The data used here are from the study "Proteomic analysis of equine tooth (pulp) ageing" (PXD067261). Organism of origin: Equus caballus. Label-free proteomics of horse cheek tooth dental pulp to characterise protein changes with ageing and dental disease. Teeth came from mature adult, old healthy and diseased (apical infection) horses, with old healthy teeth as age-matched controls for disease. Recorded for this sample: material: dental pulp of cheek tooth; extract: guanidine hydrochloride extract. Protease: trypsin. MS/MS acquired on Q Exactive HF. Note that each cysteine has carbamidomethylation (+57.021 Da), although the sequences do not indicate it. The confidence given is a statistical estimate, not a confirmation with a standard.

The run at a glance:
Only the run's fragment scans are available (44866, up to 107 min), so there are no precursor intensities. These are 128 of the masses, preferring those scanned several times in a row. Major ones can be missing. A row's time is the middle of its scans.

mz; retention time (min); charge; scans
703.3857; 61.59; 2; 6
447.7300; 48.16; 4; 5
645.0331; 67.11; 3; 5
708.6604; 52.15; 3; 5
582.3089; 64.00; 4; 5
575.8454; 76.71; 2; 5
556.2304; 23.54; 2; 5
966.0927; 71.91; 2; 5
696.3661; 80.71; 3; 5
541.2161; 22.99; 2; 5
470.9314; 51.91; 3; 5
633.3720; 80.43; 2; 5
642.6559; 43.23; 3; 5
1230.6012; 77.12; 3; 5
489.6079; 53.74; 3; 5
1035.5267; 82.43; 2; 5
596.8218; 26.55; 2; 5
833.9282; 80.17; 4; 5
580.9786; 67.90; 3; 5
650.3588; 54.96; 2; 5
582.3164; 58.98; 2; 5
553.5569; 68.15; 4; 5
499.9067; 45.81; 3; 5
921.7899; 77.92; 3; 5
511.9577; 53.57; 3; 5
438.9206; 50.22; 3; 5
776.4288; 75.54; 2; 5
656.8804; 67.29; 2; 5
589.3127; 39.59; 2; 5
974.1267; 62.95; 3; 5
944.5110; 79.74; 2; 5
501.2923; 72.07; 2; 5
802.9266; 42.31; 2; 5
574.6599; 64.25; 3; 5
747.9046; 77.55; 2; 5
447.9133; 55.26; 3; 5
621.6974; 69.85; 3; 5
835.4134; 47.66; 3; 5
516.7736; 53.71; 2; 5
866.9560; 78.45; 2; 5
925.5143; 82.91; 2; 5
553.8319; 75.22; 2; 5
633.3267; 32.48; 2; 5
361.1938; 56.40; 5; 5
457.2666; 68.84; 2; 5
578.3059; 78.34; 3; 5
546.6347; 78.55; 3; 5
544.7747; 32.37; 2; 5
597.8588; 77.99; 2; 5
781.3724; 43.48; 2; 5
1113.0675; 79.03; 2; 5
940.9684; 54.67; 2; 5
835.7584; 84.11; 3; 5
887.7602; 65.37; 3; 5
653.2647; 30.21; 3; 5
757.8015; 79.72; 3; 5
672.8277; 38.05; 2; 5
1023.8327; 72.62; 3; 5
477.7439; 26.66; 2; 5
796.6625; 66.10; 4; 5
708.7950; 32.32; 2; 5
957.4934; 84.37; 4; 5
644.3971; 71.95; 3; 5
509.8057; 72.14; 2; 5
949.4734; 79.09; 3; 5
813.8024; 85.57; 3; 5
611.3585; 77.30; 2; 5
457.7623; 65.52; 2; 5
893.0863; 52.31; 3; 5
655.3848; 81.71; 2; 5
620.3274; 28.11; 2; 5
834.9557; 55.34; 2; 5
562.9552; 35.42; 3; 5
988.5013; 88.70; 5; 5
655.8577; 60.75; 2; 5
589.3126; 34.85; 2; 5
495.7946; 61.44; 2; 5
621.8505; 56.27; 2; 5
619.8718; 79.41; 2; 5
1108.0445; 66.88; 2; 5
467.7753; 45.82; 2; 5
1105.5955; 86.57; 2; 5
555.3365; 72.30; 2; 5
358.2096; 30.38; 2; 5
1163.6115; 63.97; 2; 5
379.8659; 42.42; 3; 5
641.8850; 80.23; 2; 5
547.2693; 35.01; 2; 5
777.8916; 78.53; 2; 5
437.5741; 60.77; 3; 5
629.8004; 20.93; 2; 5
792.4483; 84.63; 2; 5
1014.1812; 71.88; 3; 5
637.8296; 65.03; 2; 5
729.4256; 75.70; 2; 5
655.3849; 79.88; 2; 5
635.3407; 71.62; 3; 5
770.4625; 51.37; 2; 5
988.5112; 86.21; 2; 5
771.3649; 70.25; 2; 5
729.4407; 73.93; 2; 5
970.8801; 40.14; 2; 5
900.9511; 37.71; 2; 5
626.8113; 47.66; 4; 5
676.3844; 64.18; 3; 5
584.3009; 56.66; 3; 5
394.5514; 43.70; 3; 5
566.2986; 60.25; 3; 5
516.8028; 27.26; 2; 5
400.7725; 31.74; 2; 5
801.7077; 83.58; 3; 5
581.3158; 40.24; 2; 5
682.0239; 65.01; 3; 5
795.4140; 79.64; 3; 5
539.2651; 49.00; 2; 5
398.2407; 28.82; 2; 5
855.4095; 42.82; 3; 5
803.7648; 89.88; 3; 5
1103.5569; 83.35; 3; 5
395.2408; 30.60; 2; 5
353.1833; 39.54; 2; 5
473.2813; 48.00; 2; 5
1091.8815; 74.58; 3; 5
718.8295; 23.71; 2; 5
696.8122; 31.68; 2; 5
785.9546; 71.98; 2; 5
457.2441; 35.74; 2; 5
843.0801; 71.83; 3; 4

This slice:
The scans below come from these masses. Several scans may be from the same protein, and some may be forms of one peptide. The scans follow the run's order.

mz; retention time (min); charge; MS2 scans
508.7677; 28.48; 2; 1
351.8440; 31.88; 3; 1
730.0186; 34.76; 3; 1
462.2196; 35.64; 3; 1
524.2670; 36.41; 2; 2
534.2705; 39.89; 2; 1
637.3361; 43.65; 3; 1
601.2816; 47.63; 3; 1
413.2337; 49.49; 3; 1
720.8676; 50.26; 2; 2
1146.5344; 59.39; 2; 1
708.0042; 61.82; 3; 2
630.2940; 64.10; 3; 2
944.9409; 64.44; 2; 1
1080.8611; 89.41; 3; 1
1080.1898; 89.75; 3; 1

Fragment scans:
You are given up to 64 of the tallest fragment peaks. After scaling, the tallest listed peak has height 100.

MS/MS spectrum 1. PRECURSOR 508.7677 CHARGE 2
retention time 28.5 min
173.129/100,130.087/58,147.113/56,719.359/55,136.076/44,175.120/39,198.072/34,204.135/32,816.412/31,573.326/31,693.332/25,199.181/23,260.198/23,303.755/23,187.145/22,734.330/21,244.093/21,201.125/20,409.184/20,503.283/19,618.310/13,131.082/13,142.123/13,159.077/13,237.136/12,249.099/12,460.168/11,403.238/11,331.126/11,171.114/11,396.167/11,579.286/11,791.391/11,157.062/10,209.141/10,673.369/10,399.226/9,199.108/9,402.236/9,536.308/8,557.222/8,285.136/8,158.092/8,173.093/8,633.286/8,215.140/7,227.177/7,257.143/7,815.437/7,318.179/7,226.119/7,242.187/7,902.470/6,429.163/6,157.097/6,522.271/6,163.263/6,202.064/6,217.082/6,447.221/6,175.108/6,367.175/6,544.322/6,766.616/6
Proposed peptide: SIPTDDQIK
Reliability: 0.99
Other candidates: none
Ion assignments:
173.129/100 <a2>,130.087/58 <y1-NH3>,147.113/56 <y1>,719.359/55 <y6>,136.076/44 <unassigned>,175.120/39 <unassigned>,198.072/34 <unassigned>,204.135/32 <unassigned>,816.412/31 <y7>,573.326/31 <unassigned>,693.332/25 <unassigned>,199.181/23 <unassigned>,260.198/23 <y2>,303.755/23 <unassigned>,187.145/22 <unassigned>,734.330/21 <unassigned>,244.093/21 <unassigned>,201.125/20 <b2>,409.184/20 <unassigned>,503.283/19 <y4>,618.310/13 <y5>,131.082/13 <unassigned>,142.123/13 <unassigned>,159.077/13 <unassigned>,237.136/12 <unassigned>,249.099/12 <unassigned>,460.168/11 <internal TDDQ>,403.238/11 <unassigned>,331.126/11 <unassigned>,171.114/11 <unassigned>,396.167/11 <unassigned>,579.286/11 <unassigned>,791.391/11 <unassigned>,157.062/10 <unassigned>,209.141/10 <unassigned>,673.369/10 <unassigned>,399.226/9 <b4>,199.108/9 <unassigned>,402.236/9 <unassigned>,536.308/8 <unassigned>,557.222/8 <internal PTDDQ>,285.136/8 <unassigned>,158.092/8 <unassigned>,173.093/8 <unassigned>,633.286/8 <unassigned>,215.140/7 <unassigned>,227.177/7 <unassigned>,257.143/7 <unassigned>,815.437/7 <unassigned>,318.179/7 <unassigned>,226.119/7 <unassigned>,242.187/7 <y2-H2O>,902.470/6 <unassigned>,429.163/6 <internal PTDD>,157.097/6 <unassigned>,522.271/6 <unassigned>,163.263/6 <unassigned>,202.064/6 <unassigned>,217.082/6 <unassigned>,447.221/6 <unassigned>,175.108/6 <unassigned>,367.175/6 <unassigned>,544.322/6 <unassigned>,766.616/6 <unassigned>
Probably co-isolated: HVGDLGNVTADENGK (3+, m/z 509.25): y2 at 204.135, b2 at 237.136, y3 at 318.179, b4 at 409.184, y4 at 447.221, b5 at 522.271, b6 at 579.286, y6 at 633.286, b7 at 693.332, y7 at 734.330

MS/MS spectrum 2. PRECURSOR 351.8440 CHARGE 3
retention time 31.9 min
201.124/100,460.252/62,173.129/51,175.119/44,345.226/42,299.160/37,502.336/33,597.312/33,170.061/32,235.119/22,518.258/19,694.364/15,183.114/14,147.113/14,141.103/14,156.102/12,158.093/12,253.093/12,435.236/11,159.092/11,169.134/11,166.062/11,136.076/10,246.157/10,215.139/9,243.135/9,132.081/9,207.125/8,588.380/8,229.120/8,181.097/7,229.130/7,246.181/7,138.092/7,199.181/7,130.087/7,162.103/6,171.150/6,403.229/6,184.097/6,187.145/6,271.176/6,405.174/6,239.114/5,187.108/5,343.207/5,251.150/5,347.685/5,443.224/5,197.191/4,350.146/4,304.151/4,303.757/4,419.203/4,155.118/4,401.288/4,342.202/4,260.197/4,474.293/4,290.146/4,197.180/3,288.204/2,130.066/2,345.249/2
Proposed peptide: DLMPHDVAR
Reliability: 0.99
Other candidates: none
Ion assignments:
201.124/100 <a2>,460.252/62 <y4>,173.129/51 <unassigned>,175.119/44 <y1>,345.226/42 <y3>,299.160/37 <y5++>,502.336/33 <unassigned>,597.312/33 <y5>,170.061/32 <unassigned>,235.119/22 <internal PH>,518.258/19 <unassigned>,694.364/15 <y6>,183.114/14 <unassigned>,147.113/14 <unassigned>,141.103/14 <unassigned>,156.102/12 <unassigned>,158.093/12 <y1-NH3>,253.093/12 <internal HD>,435.236/11 <unassigned>,159.092/11 <unassigned>,169.134/11 <unassigned>,166.062/11 <unassigned>,136.076/10 <unassigned>,246.157/10 <y2>,215.139/9 <unassigned>,243.135/9 <unassigned>,132.081/9 <unassigned>,207.125/8 <internal PH-CO>,588.380/8 <unassigned>,229.120/8 <b2>,181.097/7 <unassigned>,229.130/7 <y2-NH3>,246.181/7 <unassigned>,138.092/7 <unassigned>,199.181/7 <unassigned>,130.087/7 <unassigned>,162.103/6 <unassigned>,171.150/6 <unassigned>,403.229/6 <unassigned>,184.097/6 <unassigned>,187.145/6 <unassigned>,271.176/6 <unassigned>,405.174/6 <unassigned>,239.114/5 <unassigned>,187.108/5 <unassigned>,343.207/5 <unassigned>,251.150/5 <unassigned>,347.685/5 <y6++>,443.224/5 <y4-NH3>,197.191/4 <unassigned>,350.146/4 <internal PHD>,304.151/4 <unassigned>,303.757/4 <unassigned>,419.203/4 <unassigned>,155.118/4 <unassigned>,401.288/4 <unassigned>,342.202/4 <unassigned>,260.197/4 <unassigned>,474.293/4 <unassigned>,290.146/4 <unassigned>,197.180/3 <unassigned>,288.204/2 <unassigned>,130.066/2 <unassigned>,345.249/2 <unassigned>

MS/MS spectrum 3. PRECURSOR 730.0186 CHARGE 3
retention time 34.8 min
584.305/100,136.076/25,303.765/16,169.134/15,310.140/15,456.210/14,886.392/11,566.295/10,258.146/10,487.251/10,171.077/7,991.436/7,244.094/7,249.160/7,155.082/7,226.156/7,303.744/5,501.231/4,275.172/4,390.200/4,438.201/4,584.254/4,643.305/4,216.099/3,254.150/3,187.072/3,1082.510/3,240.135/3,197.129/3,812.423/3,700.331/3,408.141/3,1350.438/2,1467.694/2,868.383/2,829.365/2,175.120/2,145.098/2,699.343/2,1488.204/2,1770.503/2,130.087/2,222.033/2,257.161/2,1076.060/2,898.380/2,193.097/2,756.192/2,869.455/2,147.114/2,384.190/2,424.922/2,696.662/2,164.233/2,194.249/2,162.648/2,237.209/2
Proposed peptide: NEKEAAGEGPVLYEDPPDQK with an M+2 precursor
Reliability: 0.99
Other candidates: none
Ion assignments:
584.305/100 <y5>,136.076/25 <imm Y>,303.765/16 <unassigned>,169.134/15 <internal PV-CO>,310.140/15 <internal DPP>,456.210/14 <unassigned>,886.392/11 <b9>,566.295/10 <y5-H2O>,258.146/10 <y2-NH3>,487.251/10 <y4>,171.077/7 <unassigned>,991.436/7 <y8>,244.094/7 <b2>,249.160/7 <unassigned>,155.082/7 <internal GP>,226.156/7 <unassigned>,303.744/5 <unassigned>,501.231/4 <b4>,275.172/4 <y2>,390.200/4 <y3>,438.201/4 <internal PPDQ>,584.254/4 <unassigned>,643.305/4 <b6>,216.099/3 <a2>,254.150/3 <internal GPV>,187.072/3 <internal GE>,1082.510/3 <b11>,240.135/3 <unassigned>,197.129/3 <internal PV>,812.423/3 <unassigned>,700.331/3 <b7>,408.141/3 <internal YED>,1350.438/2 <unassigned>,1467.694/2 <unassigned>,868.383/2 <b9-H2O>,829.365/2 <b8>,175.120/2 <unassigned>,145.098/2 <unassigned>,699.343/2 <unassigned>,1488.204/2 <unassigned>,1770.503/2 <unassigned>,130.087/2 <y1-NH3>,222.033/2 <unassigned>,257.161/2 <y2-H2O>,1076.060/2 <unassigned>,898.380/2 <unassigned>,193.097/2 <unassigned>,756.192/2 <unassigned>,869.455/2 <unassigned>,147.114/2 <y1>,384.190/2 <unassigned>,424.922/2 <unassigned>,696.662/2 <unassigned>,164.233/2 <unassigned>,194.249/2 <unassigned>,162.648/2 <unassigned>,237.209/2 <unassigned>

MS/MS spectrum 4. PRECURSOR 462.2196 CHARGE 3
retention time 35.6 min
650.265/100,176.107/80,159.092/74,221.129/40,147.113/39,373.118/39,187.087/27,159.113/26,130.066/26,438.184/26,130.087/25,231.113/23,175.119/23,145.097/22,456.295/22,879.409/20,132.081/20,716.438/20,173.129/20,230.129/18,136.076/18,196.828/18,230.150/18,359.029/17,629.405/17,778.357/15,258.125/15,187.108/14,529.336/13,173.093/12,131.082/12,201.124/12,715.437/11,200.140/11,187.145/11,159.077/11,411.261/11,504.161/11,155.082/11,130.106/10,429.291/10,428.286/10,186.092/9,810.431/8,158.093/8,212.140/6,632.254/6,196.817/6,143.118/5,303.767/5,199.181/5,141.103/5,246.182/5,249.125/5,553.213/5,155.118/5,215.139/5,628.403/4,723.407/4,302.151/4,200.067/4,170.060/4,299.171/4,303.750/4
Proposed peptide: FTAWTKPDCMK
Reliability: 0.99
Other candidates: none
Ion assignments:
650.265/100 <y5>,176.107/80 <unassigned>,159.092/74 <imm W>,221.129/40 <a2>,147.113/39 <y1>,373.118/39 <internal PDC>,187.087/27 <unassigned>,159.113/26 <unassigned>,130.066/26 <unassigned>,438.184/26 <y3>,130.087/25 <y1-NH3>,231.113/23 <b2-H2O>,175.119/23 <unassigned>,145.097/22 <unassigned>,456.295/22 <unassigned>,879.409/20 <y7>,132.081/20 <unassigned>,716.438/20 <unassigned>,173.129/20 <unassigned>,230.129/18 <unassigned>,136.076/18 <unassigned>,196.828/18 <unassigned>,230.150/18 <unassigned>,359.029/17 <unassigned>,629.405/17 <unassigned>,778.357/15 <y6>,258.125/15 <unassigned>,187.108/14 <unassigned>,529.336/13 <unassigned>,173.093/12 <unassigned>,131.082/12 <unassigned>,201.124/12 <unassigned>,715.437/11 <unassigned>,200.140/11 <unassigned>,187.145/11 <unassigned>,159.077/11 <unassigned>,411.261/11 <unassigned>,504.161/11 <internal PDCM>,155.082/11 <unassigned>,130.106/10 <unassigned>,429.291/10 <unassigned>,428.286/10 <unassigned>,186.092/9 <unassigned>,810.431/8 <unassigned>,158.093/8 <unassigned>,212.140/6 <unassigned>,632.254/6 <y5-H2O>,196.817/6 <unassigned>,143.118/5 <unassigned>,303.767/5 <unassigned>,199.181/5 <unassigned>,141.103/5 <unassigned>,246.182/5 <unassigned>,249.125/5 <b2>,553.213/5 <y4>,155.118/5 <unassigned>,215.139/5 <unassigned>,628.403/4 <unassigned>,723.407/4 <unassigned>,302.151/4 <b3-H2O>,200.067/4 <unassigned>,170.060/4 <unassigned>,299.171/4 <unassigned>,303.750/4 <unassigned>

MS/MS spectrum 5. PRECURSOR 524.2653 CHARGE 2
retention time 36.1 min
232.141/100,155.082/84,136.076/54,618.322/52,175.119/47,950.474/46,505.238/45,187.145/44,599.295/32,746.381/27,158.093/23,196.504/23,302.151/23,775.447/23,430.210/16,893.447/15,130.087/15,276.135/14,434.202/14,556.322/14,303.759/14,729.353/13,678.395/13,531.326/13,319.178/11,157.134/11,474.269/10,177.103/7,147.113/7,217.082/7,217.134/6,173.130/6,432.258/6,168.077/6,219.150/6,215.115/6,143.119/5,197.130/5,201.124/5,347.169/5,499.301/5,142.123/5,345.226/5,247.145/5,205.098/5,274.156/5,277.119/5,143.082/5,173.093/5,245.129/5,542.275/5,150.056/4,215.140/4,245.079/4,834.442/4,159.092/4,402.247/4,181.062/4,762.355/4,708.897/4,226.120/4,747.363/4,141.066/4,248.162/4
Proposed peptide: PGFQLASDGR
Reliability: 0.90
Other candidates: none
Ion assignments:
232.141/100 <y2>,155.082/84 <b2>,136.076/54 <unassigned>,618.322/52 <y6>,175.119/47 <y1>,950.474/46 <y9>,505.238/45 <y5>,187.145/44 <unassigned>,599.295/32 <unassigned>,746.381/27 <y7>,158.093/23 <y1-NH3>,196.504/23 <unassigned>,302.151/23 <b3>,775.447/23 <unassigned>,430.210/16 <b4>,893.447/15 <y8>,130.087/15 <unassigned>,276.135/14 <internal FQ>,434.202/14 <y4>,556.322/14 <unassigned>,303.759/14 <unassigned>,729.353/13 <y7-NH3>,678.395/13 <unassigned>,531.326/13 <unassigned>,319.178/11 <unassigned>,157.134/11 <unassigned>,474.269/10 <unassigned>,177.103/7 <internal GF-CO>,147.113/7 <unassigned>,217.082/7 <unassigned>,217.134/6 <unassigned>,173.130/6 <unassigned>,432.258/6 <unassigned>,168.077/6 <unassigned>,219.150/6 <unassigned>,215.115/6 <y2-NH3>,143.119/5 <unassigned>,197.130/5 <unassigned>,201.124/5 <unassigned>,347.169/5 <y3>,499.301/5 <unassigned>,142.123/5 <unassigned>,345.226/5 <unassigned>,247.145/5 <unassigned>,205.098/5 <internal GF>,274.156/5 <a3>,277.119/5 <unassigned>,143.082/5 <unassigned>,173.093/5 <unassigned>,245.129/5 <unassigned>,542.275/5 <unassigned>,150.056/4 <unassigned>,215.140/4 <unassigned>,245.079/4 <unassigned>,834.442/4 <unassigned>,159.092/4 <unassigned>,402.247/4 <unassigned>,181.062/4 <unassigned>,762.355/4 <unassigned>,708.897/4 <unassigned>,226.120/4 <unassigned>,747.363/4 <unassigned>,141.066/4 <unassigned>,248.162/4 <unassigned>

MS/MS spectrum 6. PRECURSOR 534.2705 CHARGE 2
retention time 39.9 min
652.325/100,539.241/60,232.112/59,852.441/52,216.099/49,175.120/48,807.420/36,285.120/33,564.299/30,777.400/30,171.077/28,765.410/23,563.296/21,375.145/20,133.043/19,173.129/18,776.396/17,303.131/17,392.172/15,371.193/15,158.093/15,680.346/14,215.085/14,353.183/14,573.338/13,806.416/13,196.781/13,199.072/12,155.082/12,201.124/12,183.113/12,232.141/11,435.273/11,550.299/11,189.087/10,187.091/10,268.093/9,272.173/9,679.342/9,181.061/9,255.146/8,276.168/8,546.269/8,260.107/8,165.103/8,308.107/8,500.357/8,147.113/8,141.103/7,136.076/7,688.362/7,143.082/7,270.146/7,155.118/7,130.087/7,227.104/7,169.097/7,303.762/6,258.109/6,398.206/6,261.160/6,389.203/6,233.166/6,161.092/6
Proposed peptide: TNSILFCGR
Reliability: 0.99
Other candidates: none
Ion assignments:
652.325/100 <y5>,539.241/60 <y4>,232.112/59 <unassigned>,852.441/52 <y7>,216.099/49 <b2>,175.120/48 <y1>,807.420/36 <unassigned>,285.120/33 <b3-H2O>,564.299/30 <unassigned>,777.400/30 <unassigned>,171.077/28 <unassigned>,765.410/23 <y6>,563.296/21 <unassigned>,375.145/20 <y3-NH3>,133.043/19 <imm C(cam)>,173.129/18 <internal SI-CO>,776.396/17 <unassigned>,303.131/17 <b3>,392.172/15 <y3>,371.193/15 <unassigned>,158.093/15 <y1-NH3>,680.346/14 <unassigned>,215.085/14 <unassigned>,353.183/14 <unassigned>,573.338/13 <unassigned>,806.416/13 <unassigned>,196.781/13 <unassigned>,199.072/12 <b2-NH3>,155.082/12 <unassigned>,201.124/12 <internal SI>,183.113/12 <internal SI-H2O>,232.141/11 <y2>,435.273/11 <unassigned>,550.299/11 <unassigned>,189.087/10 <unassigned>,187.091/10 <unassigned>,268.093/9 <unassigned>,272.173/9 <unassigned>,679.342/9 <unassigned>,181.061/9 <unassigned>,255.146/8 <unassigned>,276.168/8 <unassigned>,546.269/8 <unassigned>,260.107/8 <unassigned>,165.103/8 <unassigned>,308.107/8 <internal FC>,500.357/8 <unassigned>,147.113/8 <unassigned>,141.103/7 <unassigned>,136.076/7 <unassigned>,688.362/7 <unassigned>,143.082/7 <unassigned>,270.146/7 <unassigned>,155.118/7 <unassigned>,130.087/7 <unassigned>,227.104/7 <unassigned>,169.097/7 <unassigned>,303.762/6 <unassigned>,258.109/6 <unassigned>,398.206/6 <b4-H2O>,261.160/6 <internal LF>,389.203/6 <unassigned>,233.166/6 <internal LF-CO>,161.092/6 <unassigned>
Probably co-isolated: TSTPEDFIR (2+, m/z 533.26): b2 at 189.087, y3 at 435.273, y4 at 550.299, y5 at 679.342, y6 at 776.396

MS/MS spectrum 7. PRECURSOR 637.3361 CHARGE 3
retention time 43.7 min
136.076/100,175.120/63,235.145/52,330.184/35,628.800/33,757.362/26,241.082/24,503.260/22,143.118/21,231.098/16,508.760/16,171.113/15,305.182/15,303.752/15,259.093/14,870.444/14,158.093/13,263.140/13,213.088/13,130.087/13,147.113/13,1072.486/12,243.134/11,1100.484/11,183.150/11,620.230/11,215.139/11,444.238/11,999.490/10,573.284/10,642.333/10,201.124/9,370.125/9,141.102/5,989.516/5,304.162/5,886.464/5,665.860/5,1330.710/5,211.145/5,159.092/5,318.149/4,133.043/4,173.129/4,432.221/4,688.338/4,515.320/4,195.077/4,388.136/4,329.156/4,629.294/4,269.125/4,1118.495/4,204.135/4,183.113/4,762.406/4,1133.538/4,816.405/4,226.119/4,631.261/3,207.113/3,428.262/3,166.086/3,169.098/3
Proposed peptide: YVAVM(ox)PPHIAGDQPLTGK
Reliability: 0.90
Other candidates: none
Ion assignments:
136.076/100 <imm Y>,175.120/63 <unassigned>,235.145/52 <a2>,330.184/35 <unassigned>,628.800/33 <unassigned>,757.362/26 <unassigned>,241.082/24 <unassigned>,503.260/22 <unassigned>,143.118/21 <unassigned>,231.098/16 <unassigned>,508.760/16 <unassigned>,171.113/15 <unassigned>,305.182/15 <y3>,303.752/15 <unassigned>,259.093/14 <unassigned>,870.444/14 <unassigned>,158.093/13 <unassigned>,263.140/13 <b2>,213.088/13 <unassigned>,130.087/13 <y1-NH3>,147.113/13 <y1>,1072.486/12 <unassigned>,243.134/11 <unassigned>,1100.484/11 <unassigned>,183.150/11 <unassigned>,620.230/11 <unassigned>,215.139/11 <unassigned>,444.238/11 <unassigned>,999.490/10 <unassigned>,573.284/10 <unassigned>,642.333/10 <unassigned>,201.124/9 <y4-NH3++>,370.125/9 <unassigned>,141.102/5 <unassigned>,989.516/5 <unassigned>,304.162/5 <unassigned>,886.464/5 <y9>,665.860/5 <y13++>,1330.710/5 <y13>,211.145/5 <unassigned>,159.092/5 <unassigned>,318.149/4 <internal AVM(ox)>,133.043/4 <unassigned>,173.129/4 <unassigned>,432.221/4 <unassigned>,688.338/4 <unassigned>,515.320/4 <y5>,195.077/4 <unassigned>,388.136/4 <unassigned>,329.156/4 <unassigned>,629.294/4 <unassigned>,269.125/4 <unassigned>,1118.495/4 <unassigned>,204.135/4 <y2>,183.113/4 <unassigned>,762.406/4 <unassigned>,1133.538/4 <unassigned>,816.405/4 <unassigned>,226.119/4 <unassigned>,631.261/3 <unassigned>,207.113/3 <unassigned>,428.262/3 <unassigned>,166.086/3 <unassigned>,169.098/3 <unassigned>

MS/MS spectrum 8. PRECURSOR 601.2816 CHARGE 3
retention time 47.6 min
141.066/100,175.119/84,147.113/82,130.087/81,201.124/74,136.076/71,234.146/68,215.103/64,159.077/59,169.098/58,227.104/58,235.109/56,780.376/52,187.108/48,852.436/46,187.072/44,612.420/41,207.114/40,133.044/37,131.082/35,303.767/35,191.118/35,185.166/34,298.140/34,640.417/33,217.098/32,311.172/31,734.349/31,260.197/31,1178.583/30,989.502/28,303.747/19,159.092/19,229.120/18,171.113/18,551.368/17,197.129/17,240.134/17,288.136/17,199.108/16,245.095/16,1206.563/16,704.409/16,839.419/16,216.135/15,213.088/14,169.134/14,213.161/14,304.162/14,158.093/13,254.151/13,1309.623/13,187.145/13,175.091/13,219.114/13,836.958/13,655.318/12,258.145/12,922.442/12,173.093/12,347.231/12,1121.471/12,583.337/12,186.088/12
Proposed peptide: ADFSAMSAERDLCLSK with an M+1 precursor
Reliability: 0.90
Other candidates: none
Ion assignments:
141.066/100 <unassigned>,175.119/84 <unassigned>,147.113/82 <y1>,130.087/81 <y1-NH3>,201.124/74 <unassigned>,136.076/71 <unassigned>,234.146/68 <y2>,215.103/64 <unassigned>,159.077/59 <a2>,169.098/58 <unassigned>,227.104/58 <unassigned>,235.109/56 <unassigned>,780.376/52 <unassigned>,187.108/48 <unassigned>,852.436/46 <unassigned>,187.072/44 <b2>,612.420/41 <unassigned>,207.114/40 <unassigned>,133.044/37 <imm C(cam)>,131.082/35 <unassigned>,303.767/35 <unassigned>,191.118/35 <unassigned>,185.166/34 <unassigned>,298.140/34 <unassigned>,640.417/33 <unassigned>,217.098/32 <unassigned>,311.172/31 <unassigned>,734.349/31 <y13++>,260.197/31 <unassigned>,1178.583/30 <y10>,989.502/28 <unassigned>,303.747/19 <unassigned>,159.092/19 <unassigned>,229.120/18 <unassigned>,171.113/18 <unassigned>,551.368/17 <unassigned>,197.129/17 <unassigned>,240.134/17 <unassigned>,288.136/17 <unassigned>,199.108/16 <unassigned>,245.095/16 <unassigned>,1206.563/16 <unassigned>,704.409/16 <unassigned>,839.419/16 <unassigned>,216.135/15 <y2-H2O>,213.088/14 <unassigned>,169.134/14 <unassigned>,213.161/14 <unassigned>,304.162/14 <unassigned>,158.093/13 <unassigned>,254.151/13 <unassigned>,1309.623/13 <y11>,187.145/13 <unassigned>,175.091/13 <unassigned>,219.114/13 <unassigned>,836.958/13 <unassigned>,655.318/12 <y11++>,258.145/12 <unassigned>,922.442/12 <unassigned>,173.093/12 <unassigned>,347.231/12 <y3>,1121.471/12 <unassigned>,583.337/12 <unassigned>,186.088/12 <unassigned>

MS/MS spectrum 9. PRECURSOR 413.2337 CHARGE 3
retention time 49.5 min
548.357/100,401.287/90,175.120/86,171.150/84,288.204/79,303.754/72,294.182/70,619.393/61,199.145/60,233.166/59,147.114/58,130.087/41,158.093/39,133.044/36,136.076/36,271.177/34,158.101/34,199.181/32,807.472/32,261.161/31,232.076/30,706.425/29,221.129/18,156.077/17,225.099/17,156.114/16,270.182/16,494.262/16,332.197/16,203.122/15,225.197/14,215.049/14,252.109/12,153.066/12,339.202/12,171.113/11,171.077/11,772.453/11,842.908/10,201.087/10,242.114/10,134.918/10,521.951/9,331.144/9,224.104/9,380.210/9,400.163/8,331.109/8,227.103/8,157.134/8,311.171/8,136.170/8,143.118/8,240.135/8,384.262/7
Proposed peptide: VVACTSAFLLR with an M+1 precursor
Reliability: 0.99
Other candidates: none
Ion assignments:
548.357/100 <y4>,401.287/90 <y3>,175.120/86 <y1>,171.150/84 <a2>,288.204/79 <y2>,303.754/72 <unassigned>,294.182/70 <unassigned>,619.393/61 <y5>,199.145/60 <b2>,233.166/59 <internal FL-CO>,147.114/58 <unassigned>,130.087/41 <unassigned>,158.093/39 <y1-NH3>,133.044/36 <imm C(cam)>,136.076/36 <unassigned>,271.177/34 <y2-NH3>,158.101/34 <unassigned>,199.181/32 <unassigned>,807.472/32 <y7>,261.161/31 <internal FL>,232.076/30 <internal AC>,706.425/29 <y6>,221.129/18 <unassigned>,156.077/17 <unassigned>,225.099/17 <unassigned>,156.114/16 <unassigned>,270.182/16 <b3>,494.262/16 <unassigned>,332.197/16 <internal AFL>,203.122/15 <unassigned>,225.197/14 <unassigned>,215.049/14 <unassigned>,252.109/12 <unassigned>,153.066/12 <unassigned>,339.202/12 <unassigned>,171.113/11 <internal VA>,171.077/11 <unassigned>,772.453/11 <unassigned>,842.908/10 <unassigned>,201.087/10 <unassigned>,242.114/10 <unassigned>,134.918/10 <unassigned>,521.951/9 <unassigned>,331.144/9 <internal VAC>,224.104/9 <unassigned>,380.210/9 <unassigned>,400.163/8 <unassigned>,331.109/8 <unassigned>,227.103/8 <unassigned>,157.134/8 <unassigned>,311.171/8 <unassigned>,136.170/8 <unassigned>,143.118/8 <internal VA-CO>,240.135/8 <unassigned>,384.262/7 <y3-NH3>

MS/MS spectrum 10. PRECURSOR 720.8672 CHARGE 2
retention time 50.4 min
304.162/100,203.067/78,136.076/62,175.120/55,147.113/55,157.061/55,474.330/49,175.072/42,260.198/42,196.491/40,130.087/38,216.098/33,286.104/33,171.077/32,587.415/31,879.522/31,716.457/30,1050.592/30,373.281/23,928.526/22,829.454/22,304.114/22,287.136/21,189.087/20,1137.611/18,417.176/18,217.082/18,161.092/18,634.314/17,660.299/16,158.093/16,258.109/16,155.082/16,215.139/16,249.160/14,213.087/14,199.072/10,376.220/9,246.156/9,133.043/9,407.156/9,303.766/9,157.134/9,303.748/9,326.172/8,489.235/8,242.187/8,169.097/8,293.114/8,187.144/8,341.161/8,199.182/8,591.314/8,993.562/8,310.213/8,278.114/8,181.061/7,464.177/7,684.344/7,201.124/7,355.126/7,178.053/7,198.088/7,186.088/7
Proposed peptide: SDTSGNYEITLLK
Reliability: 0.99
Other candidates: none
Ion assignments:
304.162/100 <unassigned>,203.067/78 <b2>,136.076/62 <imm Y>,175.120/55 <unassigned>,147.113/55 <y1>,157.061/55 <unassigned>,474.330/49 <y4>,175.072/42 <a2>,260.198/42 <y2>,196.491/40 <unassigned>,130.087/38 <y1-NH3>,216.098/33 <unassigned>,286.104/33 <b3-H2O>,171.077/32 <internal TS-H2O>,587.415/31 <y5>,879.522/31 <y7>,716.457/30 <y6>,1050.592/30 <y9>,373.281/23 <y3>,928.526/22 <unassigned>,829.454/22 <unassigned>,304.114/22 <b3>,287.136/21 <unassigned>,189.087/20 <internal TS>,1137.611/18 <y10>,417.176/18 <unassigned>,217.082/18 <internal DT>,161.092/18 <internal TS-CO>,634.314/17 <unassigned>,660.299/16 <unassigned>,158.093/16 <unassigned>,258.109/16 <unassigned>,155.082/16 <unassigned>,215.139/16 <internal IT>,249.160/14 <unassigned>,213.087/14 <unassigned>,199.072/10 <internal DT-H2O>,376.220/9 <unassigned>,246.156/9 <unassigned>,133.043/9 <unassigned>,407.156/9 <internal NYE>,303.766/9 <unassigned>,157.134/9 <unassigned>,303.748/9 <unassigned>,326.172/8 <unassigned>,489.235/8 <unassigned>,242.187/8 <y2-H2O>,169.097/8 <unassigned>,293.114/8 <internal YE>,187.144/8 <internal IT-CO>,341.161/8 <unassigned>,199.182/8 <unassigned>,591.314/8 <unassigned>,993.562/8 <y8>,310.213/8 <unassigned>,278.114/8 <internal NY>,181.061/7 <unassigned>,464.177/7 <internal GNYE>,684.344/7 <unassigned>,201.124/7 <unassigned>,355.126/7 <unassigned>,178.053/7 <unassigned>,198.088/7 <unassigned>,186.088/7 <unassigned>

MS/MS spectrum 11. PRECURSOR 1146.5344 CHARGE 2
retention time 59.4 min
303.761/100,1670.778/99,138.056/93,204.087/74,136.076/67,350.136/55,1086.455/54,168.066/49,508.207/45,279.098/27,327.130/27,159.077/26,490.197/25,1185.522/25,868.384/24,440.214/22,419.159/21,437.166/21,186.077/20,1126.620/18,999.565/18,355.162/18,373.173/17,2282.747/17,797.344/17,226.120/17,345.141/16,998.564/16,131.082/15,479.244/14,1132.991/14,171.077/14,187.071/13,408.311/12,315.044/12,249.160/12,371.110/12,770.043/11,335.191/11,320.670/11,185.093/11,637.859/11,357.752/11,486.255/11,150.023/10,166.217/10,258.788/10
Proposed peptide: SAYDALPSSTIVSMASCASGSTK with an M+1 precursor
Reliability: 0.90
Other candidates: none
Ion assignments:
303.761/100 <unassigned>,1670.778/99 <y17>,138.056/93 <unassigned>,204.087/74 <unassigned>,136.076/67 <imm Y>,350.136/55 <internal AYD>,1086.455/54 <y11>,168.066/49 <unassigned>,508.207/45 <b5>,279.098/27 <unassigned>,327.130/27 <unassigned>,159.077/26 <b2>,490.197/25 <b5-H2O>,1185.522/25 <y12>,868.384/24 <y9>,440.214/22 <unassigned>,419.159/21 <b4-H2O>,437.166/21 <b4>,186.077/20 <unassigned>,1126.620/18 <unassigned>,999.565/18 <unassigned>,355.162/18 <unassigned>,373.173/17 <internal PSST>,2282.747/17 <unassigned>,797.344/17 <y8>,226.120/17 <unassigned>,345.141/16 <unassigned>,998.564/16 <unassigned>,131.082/15 <a2>,479.244/14 <y5>,1132.991/14 <unassigned>,171.077/14 <unassigned>,187.071/13 <unassigned>,408.311/12 <unassigned>,315.044/12 <unassigned>,249.160/12 <unassigned>,371.110/12 <unassigned>,770.043/11 <unassigned>,335.191/11 <y3>,320.670/11 <unassigned>,185.093/11 <unassigned>,637.859/11 <unassigned>,357.752/11 <unassigned>,486.255/11 <internal PSSTI>,150.023/10 <unassigned>,166.217/10 <unassigned>,258.788/10 <unassigned>

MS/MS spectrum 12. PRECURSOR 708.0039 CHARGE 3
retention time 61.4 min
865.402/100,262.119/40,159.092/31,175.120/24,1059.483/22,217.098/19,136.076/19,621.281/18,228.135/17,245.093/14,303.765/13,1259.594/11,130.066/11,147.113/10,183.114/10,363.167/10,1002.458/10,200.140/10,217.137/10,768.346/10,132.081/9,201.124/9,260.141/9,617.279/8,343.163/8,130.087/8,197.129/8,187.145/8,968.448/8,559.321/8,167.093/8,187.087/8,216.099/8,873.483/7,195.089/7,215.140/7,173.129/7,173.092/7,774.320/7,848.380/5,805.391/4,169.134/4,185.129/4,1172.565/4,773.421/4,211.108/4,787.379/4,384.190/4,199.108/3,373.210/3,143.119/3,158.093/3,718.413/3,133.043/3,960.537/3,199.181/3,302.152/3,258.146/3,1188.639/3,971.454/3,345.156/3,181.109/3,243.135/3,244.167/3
Proposed peptide: FNTWGGSLSLGHPFGATGCR
Reliability: 0.99
Other candidates: none
Ion assignments:
865.402/100 <y8>,262.119/40 <b2>,159.092/31 <imm W>,175.120/24 <y1>,1059.483/22 <y10>,217.098/19 <unassigned>,136.076/19 <unassigned>,621.281/18 <y6>,228.135/17 <unassigned>,245.093/14 <b2-NH3>,303.765/13 <unassigned>,1259.594/11 <y12>,130.066/11 <unassigned>,147.113/10 <unassigned>,183.114/10 <internal SL-H2O>,363.167/10 <b3>,1002.458/10 <y9>,200.140/10 <unassigned>,217.137/10 <unassigned>,768.346/10 <y7>,132.081/9 <unassigned>,201.124/9 <internal SL>,260.141/9 <unassigned>,617.279/8 <unassigned>,343.163/8 <unassigned>,130.087/8 <unassigned>,197.129/8 <unassigned>,187.145/8 <unassigned>,968.448/8 <unassigned>,559.321/8 <unassigned>,167.093/8 <internal GH-CO>,187.087/8 <unassigned>,216.099/8 <internal NT>,873.483/7 <unassigned>,195.089/7 <internal GH>,215.140/7 <unassigned>,173.129/7 <internal SL-CO>,173.092/7 <internal AT>,774.320/7 <unassigned>,848.380/5 <y8-NH3>,805.391/4 <unassigned>,169.134/4 <unassigned>,185.129/4 <unassigned>,1172.565/4 <y11>,773.421/4 <unassigned>,211.108/4 <unassigned>,787.379/4 <y16++>,384.190/4 <unassigned>,199.108/3 <unassigned>,373.210/3 <unassigned>,143.119/3 <unassigned>,158.093/3 <y1-NH3>,718.413/3 <unassigned>,133.043/3 <imm C(cam)>,960.537/3 <unassigned>,199.181/3 <unassigned>,302.152/3 <internal PFG>,258.146/3 <internal GSL>,1188.639/3 <unassigned>,971.454/3 <unassigned>,345.156/3 <b3-H2O>,181.109/3 <unassigned>,243.135/3 <unassigned>,244.167/3 <unassigned>

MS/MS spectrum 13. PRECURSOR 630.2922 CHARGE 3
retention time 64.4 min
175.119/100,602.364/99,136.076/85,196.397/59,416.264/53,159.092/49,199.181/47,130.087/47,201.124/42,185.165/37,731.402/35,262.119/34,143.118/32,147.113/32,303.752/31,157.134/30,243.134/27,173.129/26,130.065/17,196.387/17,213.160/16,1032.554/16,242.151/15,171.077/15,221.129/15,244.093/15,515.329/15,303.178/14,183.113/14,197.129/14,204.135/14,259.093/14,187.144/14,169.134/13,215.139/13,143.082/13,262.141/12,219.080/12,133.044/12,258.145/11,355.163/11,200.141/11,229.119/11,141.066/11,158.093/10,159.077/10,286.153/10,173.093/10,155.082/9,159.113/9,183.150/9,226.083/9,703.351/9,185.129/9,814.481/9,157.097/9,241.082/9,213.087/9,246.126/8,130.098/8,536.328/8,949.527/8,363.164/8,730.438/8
Proposed peptide: FTLEEEYDMESVLQR
Reliability: 0.90
Other candidates: none
Ion assignments:
175.119/100 <y1>,602.364/99 <y5>,136.076/85 <imm Y>,196.397/59 <unassigned>,416.264/53 <y3>,159.092/49 <unassigned>,199.181/47 <unassigned>,130.087/47 <unassigned>,201.124/42 <unassigned>,185.165/37 <unassigned>,731.402/35 <y6>,262.119/34 <unassigned>,143.118/32 <unassigned>,147.113/32 <unassigned>,303.752/31 <unassigned>,157.134/30 <unassigned>,243.134/27 <unassigned>,173.129/26 <unassigned>,130.065/17 <unassigned>,196.387/17 <unassigned>,213.160/16 <unassigned>,1032.554/16 <unassigned>,242.151/15 <unassigned>,171.077/15 <unassigned>,221.129/15 <a2>,244.093/15 <unassigned>,515.329/15 <y4>,303.178/14 <y2>,183.113/14 <unassigned>,197.129/14 <unassigned>,204.135/14 <unassigned>,259.093/14 <unassigned>,187.144/14 <unassigned>,169.134/13 <unassigned>,215.139/13 <unassigned>,143.082/13 <unassigned>,262.141/12 <unassigned>,219.080/12 <unassigned>,133.044/12 <unassigned>,258.145/11 <unassigned>,355.163/11 <unassigned>,200.141/11 <unassigned>,229.119/11 <unassigned>,141.066/11 <unassigned>,158.093/10 <y1-NH3>,159.077/10 <unassigned>,286.153/10 <y2-NH3>,173.093/10 <unassigned>,155.082/9 <unassigned>,159.113/9 <unassigned>,183.150/9 <unassigned>,226.083/9 <unassigned>,703.351/9 <unassigned>,185.129/9 <unassigned>,814.481/9 <unassigned>,157.097/9 <unassigned>,241.082/9 <unassigned>,213.087/9 <unassigned>,246.126/8 <unassigned>,130.098/8 <unassigned>,536.328/8 <unassigned>,949.527/8 <unassigned>,363.164/8 <unassigned>,730.438/8 <unassigned>

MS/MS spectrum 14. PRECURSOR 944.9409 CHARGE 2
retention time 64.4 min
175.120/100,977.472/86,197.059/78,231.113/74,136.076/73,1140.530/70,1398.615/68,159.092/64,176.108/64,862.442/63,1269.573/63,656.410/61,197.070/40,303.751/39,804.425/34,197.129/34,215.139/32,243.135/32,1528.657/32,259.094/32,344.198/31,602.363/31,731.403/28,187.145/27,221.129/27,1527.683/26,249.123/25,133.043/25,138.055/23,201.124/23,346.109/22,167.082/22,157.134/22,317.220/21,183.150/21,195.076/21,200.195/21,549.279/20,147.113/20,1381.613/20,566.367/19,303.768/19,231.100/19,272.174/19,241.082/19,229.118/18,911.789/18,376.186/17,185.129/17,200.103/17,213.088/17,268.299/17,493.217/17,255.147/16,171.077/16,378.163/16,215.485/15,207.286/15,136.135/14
The same neutral mass as scan 13, at another charge and at about the same time. Recurring here: scan 13's y1, y5 and y6.
Proposed peptide: FTLEEEYDMESVLQR
Reliability: 0.99
Other candidates: none
Ion assignments:
175.120/100 <y1>,977.472/86 <y8>,197.059/78 <unassigned>,231.113/74 <b2-H2O>,136.076/73 <imm Y>,1140.530/70 <y9>,1398.615/68 <y11>,159.092/64 <unassigned>,176.108/64 <unassigned>,862.442/63 <y7>,1269.573/63 <y10>,656.410/61 <unassigned>,197.070/40 <unassigned>,303.751/39 <unassigned>,804.425/34 <unassigned>,197.129/34 <internal TL-H2O>,215.139/32 <internal TL>,243.135/32 <internal LE>,1528.657/32 <unassigned>,259.094/32 <internal EE>,344.198/31 <b3-H2O>,602.363/31 <y5>,731.403/28 <y6>,187.145/27 <internal TL-CO>,221.129/27 <a2>,1527.683/26 <y12>,249.123/25 <b2>,133.043/25 <unassigned>,138.055/23 <unassigned>,201.124/23 <unassigned>,346.109/22 <unassigned>,167.082/22 <unassigned>,157.134/22 <unassigned>,317.220/21 <unassigned>,183.150/21 <unassigned>,195.076/21 <unassigned>,200.195/21 <unassigned>,549.279/20 <unassigned>,147.113/20 <unassigned>,1381.613/20 <y11-NH3>,566.367/19 <unassigned>,303.768/19 <unassigned>,231.100/19 <internal EE-CO>,272.174/19 <unassigned>,241.082/19 <internal EE-H2O>,229.118/18 <unassigned>,911.789/18 <unassigned>,376.186/17 <unassigned>,185.129/17 <unassigned>,200.103/17 <unassigned>,213.088/17 <unassigned>,268.299/17 <unassigned>,493.217/17 <unassigned>,255.147/16 <unassigned>,171.077/16 <unassigned>,378.163/16 <unassigned>,215.485/15 <unassigned>,207.286/15 <unassigned>,136.135/14 <unassigned>

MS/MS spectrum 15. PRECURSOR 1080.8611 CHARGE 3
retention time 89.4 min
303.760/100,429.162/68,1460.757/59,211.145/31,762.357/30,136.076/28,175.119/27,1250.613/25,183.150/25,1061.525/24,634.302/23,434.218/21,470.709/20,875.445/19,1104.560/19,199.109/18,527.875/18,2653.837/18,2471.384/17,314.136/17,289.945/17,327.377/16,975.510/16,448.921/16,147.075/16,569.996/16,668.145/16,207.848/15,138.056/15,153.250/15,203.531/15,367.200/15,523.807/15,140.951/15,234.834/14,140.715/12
Proposed peptide: MYPTDDSVPLSAGTVDQPLFEVIQEAMQR with an M+3 precursor
Reliability: 0.90
Other candidates: none
Ion assignments:
303.760/100 <unassigned>,429.162/68 <internal PTDD>,1460.757/59 <y12>,211.145/31 <unassigned>,762.357/30 <y6>,136.076/28 <imm Y>,175.119/27 <y1>,1250.613/25 <y10>,183.150/25 <unassigned>,1061.525/24 <unassigned>,634.302/23 <y5>,434.218/21 <y3>,470.709/20 <unassigned>,875.445/19 <y7>,1104.560/19 <unassigned>,199.109/18 <unassigned>,527.875/18 <unassigned>,2653.837/18 <unassigned>,2471.384/17 <unassigned>,314.136/17 <internal PTD>,289.945/17 <unassigned>,327.377/16 <unassigned>,975.510/16 <unassigned>,448.921/16 <unassigned>,147.075/16 <unassigned>,569.996/16 <unassigned>,668.145/16 <unassigned>,207.848/15 <unassigned>,138.056/15 <unassigned>,153.250/15 <unassigned>,203.531/15 <unassigned>,367.200/15 <unassigned>,523.807/15 <unassigned>,140.951/15 <unassigned>,234.834/14 <unassigned>,140.715/12 <unassigned>

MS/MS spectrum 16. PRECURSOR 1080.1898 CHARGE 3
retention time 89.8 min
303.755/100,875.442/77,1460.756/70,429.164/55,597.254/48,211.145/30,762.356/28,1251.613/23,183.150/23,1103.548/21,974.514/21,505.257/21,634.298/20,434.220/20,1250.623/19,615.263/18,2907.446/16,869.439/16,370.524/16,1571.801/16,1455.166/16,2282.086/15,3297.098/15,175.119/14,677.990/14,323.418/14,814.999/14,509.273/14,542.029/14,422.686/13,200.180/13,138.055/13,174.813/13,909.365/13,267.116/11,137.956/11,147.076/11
Proposed peptide: MYPTDDSVPLSAGTVDQPLFEVIQEAMQR with an M+1 precursor
Reliability: 0.90
Other candidates: none
Ion assignments:
303.755/100 <unassigned>,875.442/77 <y7>,1460.756/70 <y12>,429.164/55 <internal PTDD>,597.254/48 <unassigned>,211.145/30 <unassigned>,762.356/28 <y6>,1251.613/23 <unassigned>,183.150/23 <unassigned>,1103.548/21 <y9>,974.514/21 <y8>,505.257/21 <y4>,634.298/20 <y5>,434.220/20 <y3>,1250.623/19 <y10>,615.263/18 <internal PTDDSV>,2907.446/16 <unassigned>,869.439/16 <unassigned>,370.524/16 <unassigned>,1571.801/16 <y13-NH3>,1455.166/16 <unassigned>,2282.086/15 <unassigned>,3297.098/15 <unassigned>,175.119/14 <y1>,677.990/14 <unassigned>,323.418/14 <unassigned>,814.999/14 <unassigned>,509.273/14 <unassigned>,542.029/14 <unassigned>,422.686/13 <unassigned>,200.180/13 <unassigned>,138.055/13 <unassigned>,174.813/13 <unassigned>,909.365/13 <b8>,267.116/11 <a2>,137.956/11 <unassigned>,147.076/11 <unassigned>

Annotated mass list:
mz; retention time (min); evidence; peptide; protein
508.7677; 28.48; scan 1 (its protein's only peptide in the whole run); SIPTDDQIK; NQO1 (rests on one peptide)
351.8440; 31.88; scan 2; DLMPHDVAR; HADHB
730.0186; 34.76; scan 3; NEKEAAGEGPVLYEDPPDQK with an M+2 precursor; APEX1
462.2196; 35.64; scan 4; FTAWTKPDCMK; SERPINB9
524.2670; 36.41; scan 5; PGFQLASDGR; FBN1
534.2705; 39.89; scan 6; TNSILFCGR; SERPINB9
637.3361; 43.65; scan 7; YVAVM(ox)PPHIAGDQPLTGK; BLVRB
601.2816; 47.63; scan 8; ADFSAMSAERDLCLSK with an M+1 precursor; SERPINB9
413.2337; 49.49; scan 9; VVACTSAFLLR with an M+1 precursor; BLVRB
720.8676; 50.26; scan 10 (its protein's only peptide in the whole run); SDTSGNYEITLLK; ANXA3 (rests on one peptide)
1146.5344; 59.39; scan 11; SAYDALPSSTIVSMASCASGSTK with an M+1 precursor; AGL
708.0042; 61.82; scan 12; FNTWGGSLSLGHPFGATGCR; HADHB
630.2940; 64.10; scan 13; FTLEEEYDMESVLQR; SERPINB9
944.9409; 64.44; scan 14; FTLEEEYDMESVLQR; SERPINB9
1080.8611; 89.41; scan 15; MYPTDDSVPLSAGTVDQPLFEVIQEAMQR with an M+3 precursor; AGL
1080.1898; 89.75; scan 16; MYPTDDSVPLSAGTVDQPLFEVIQEAMQR with an M+1 precursor; AGL

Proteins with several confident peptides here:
- Scans 2 and 12: 2 peptides of Trifunctional enzyme subunit beta, mitochondrial (HADHB, A0A9L0RW11). These scans cover residues 151-159 and 495-514 of its 552 residues.
- Scans 4, 6, 8, 13 and 14: 4 peptides of Serpin B8 (SERPINB9, A0A9L0RGU0). These scans cover residues 257-267, 278-292, 304-319 and 369-377 of its 381 residues.
- Scans 7 and 9: 2 peptides of Biliverdin reductase B (BLVRB, F7D2D9). These scans cover residues 122-132 and 162-179 of its 223 residues.
- Scans 11, 15 and 16: 2 peptides of Glycogen debranching enzyme (AGL, A8BQB4). These scans cover residues 637-659 and 1183-1211 of its 1533 residues.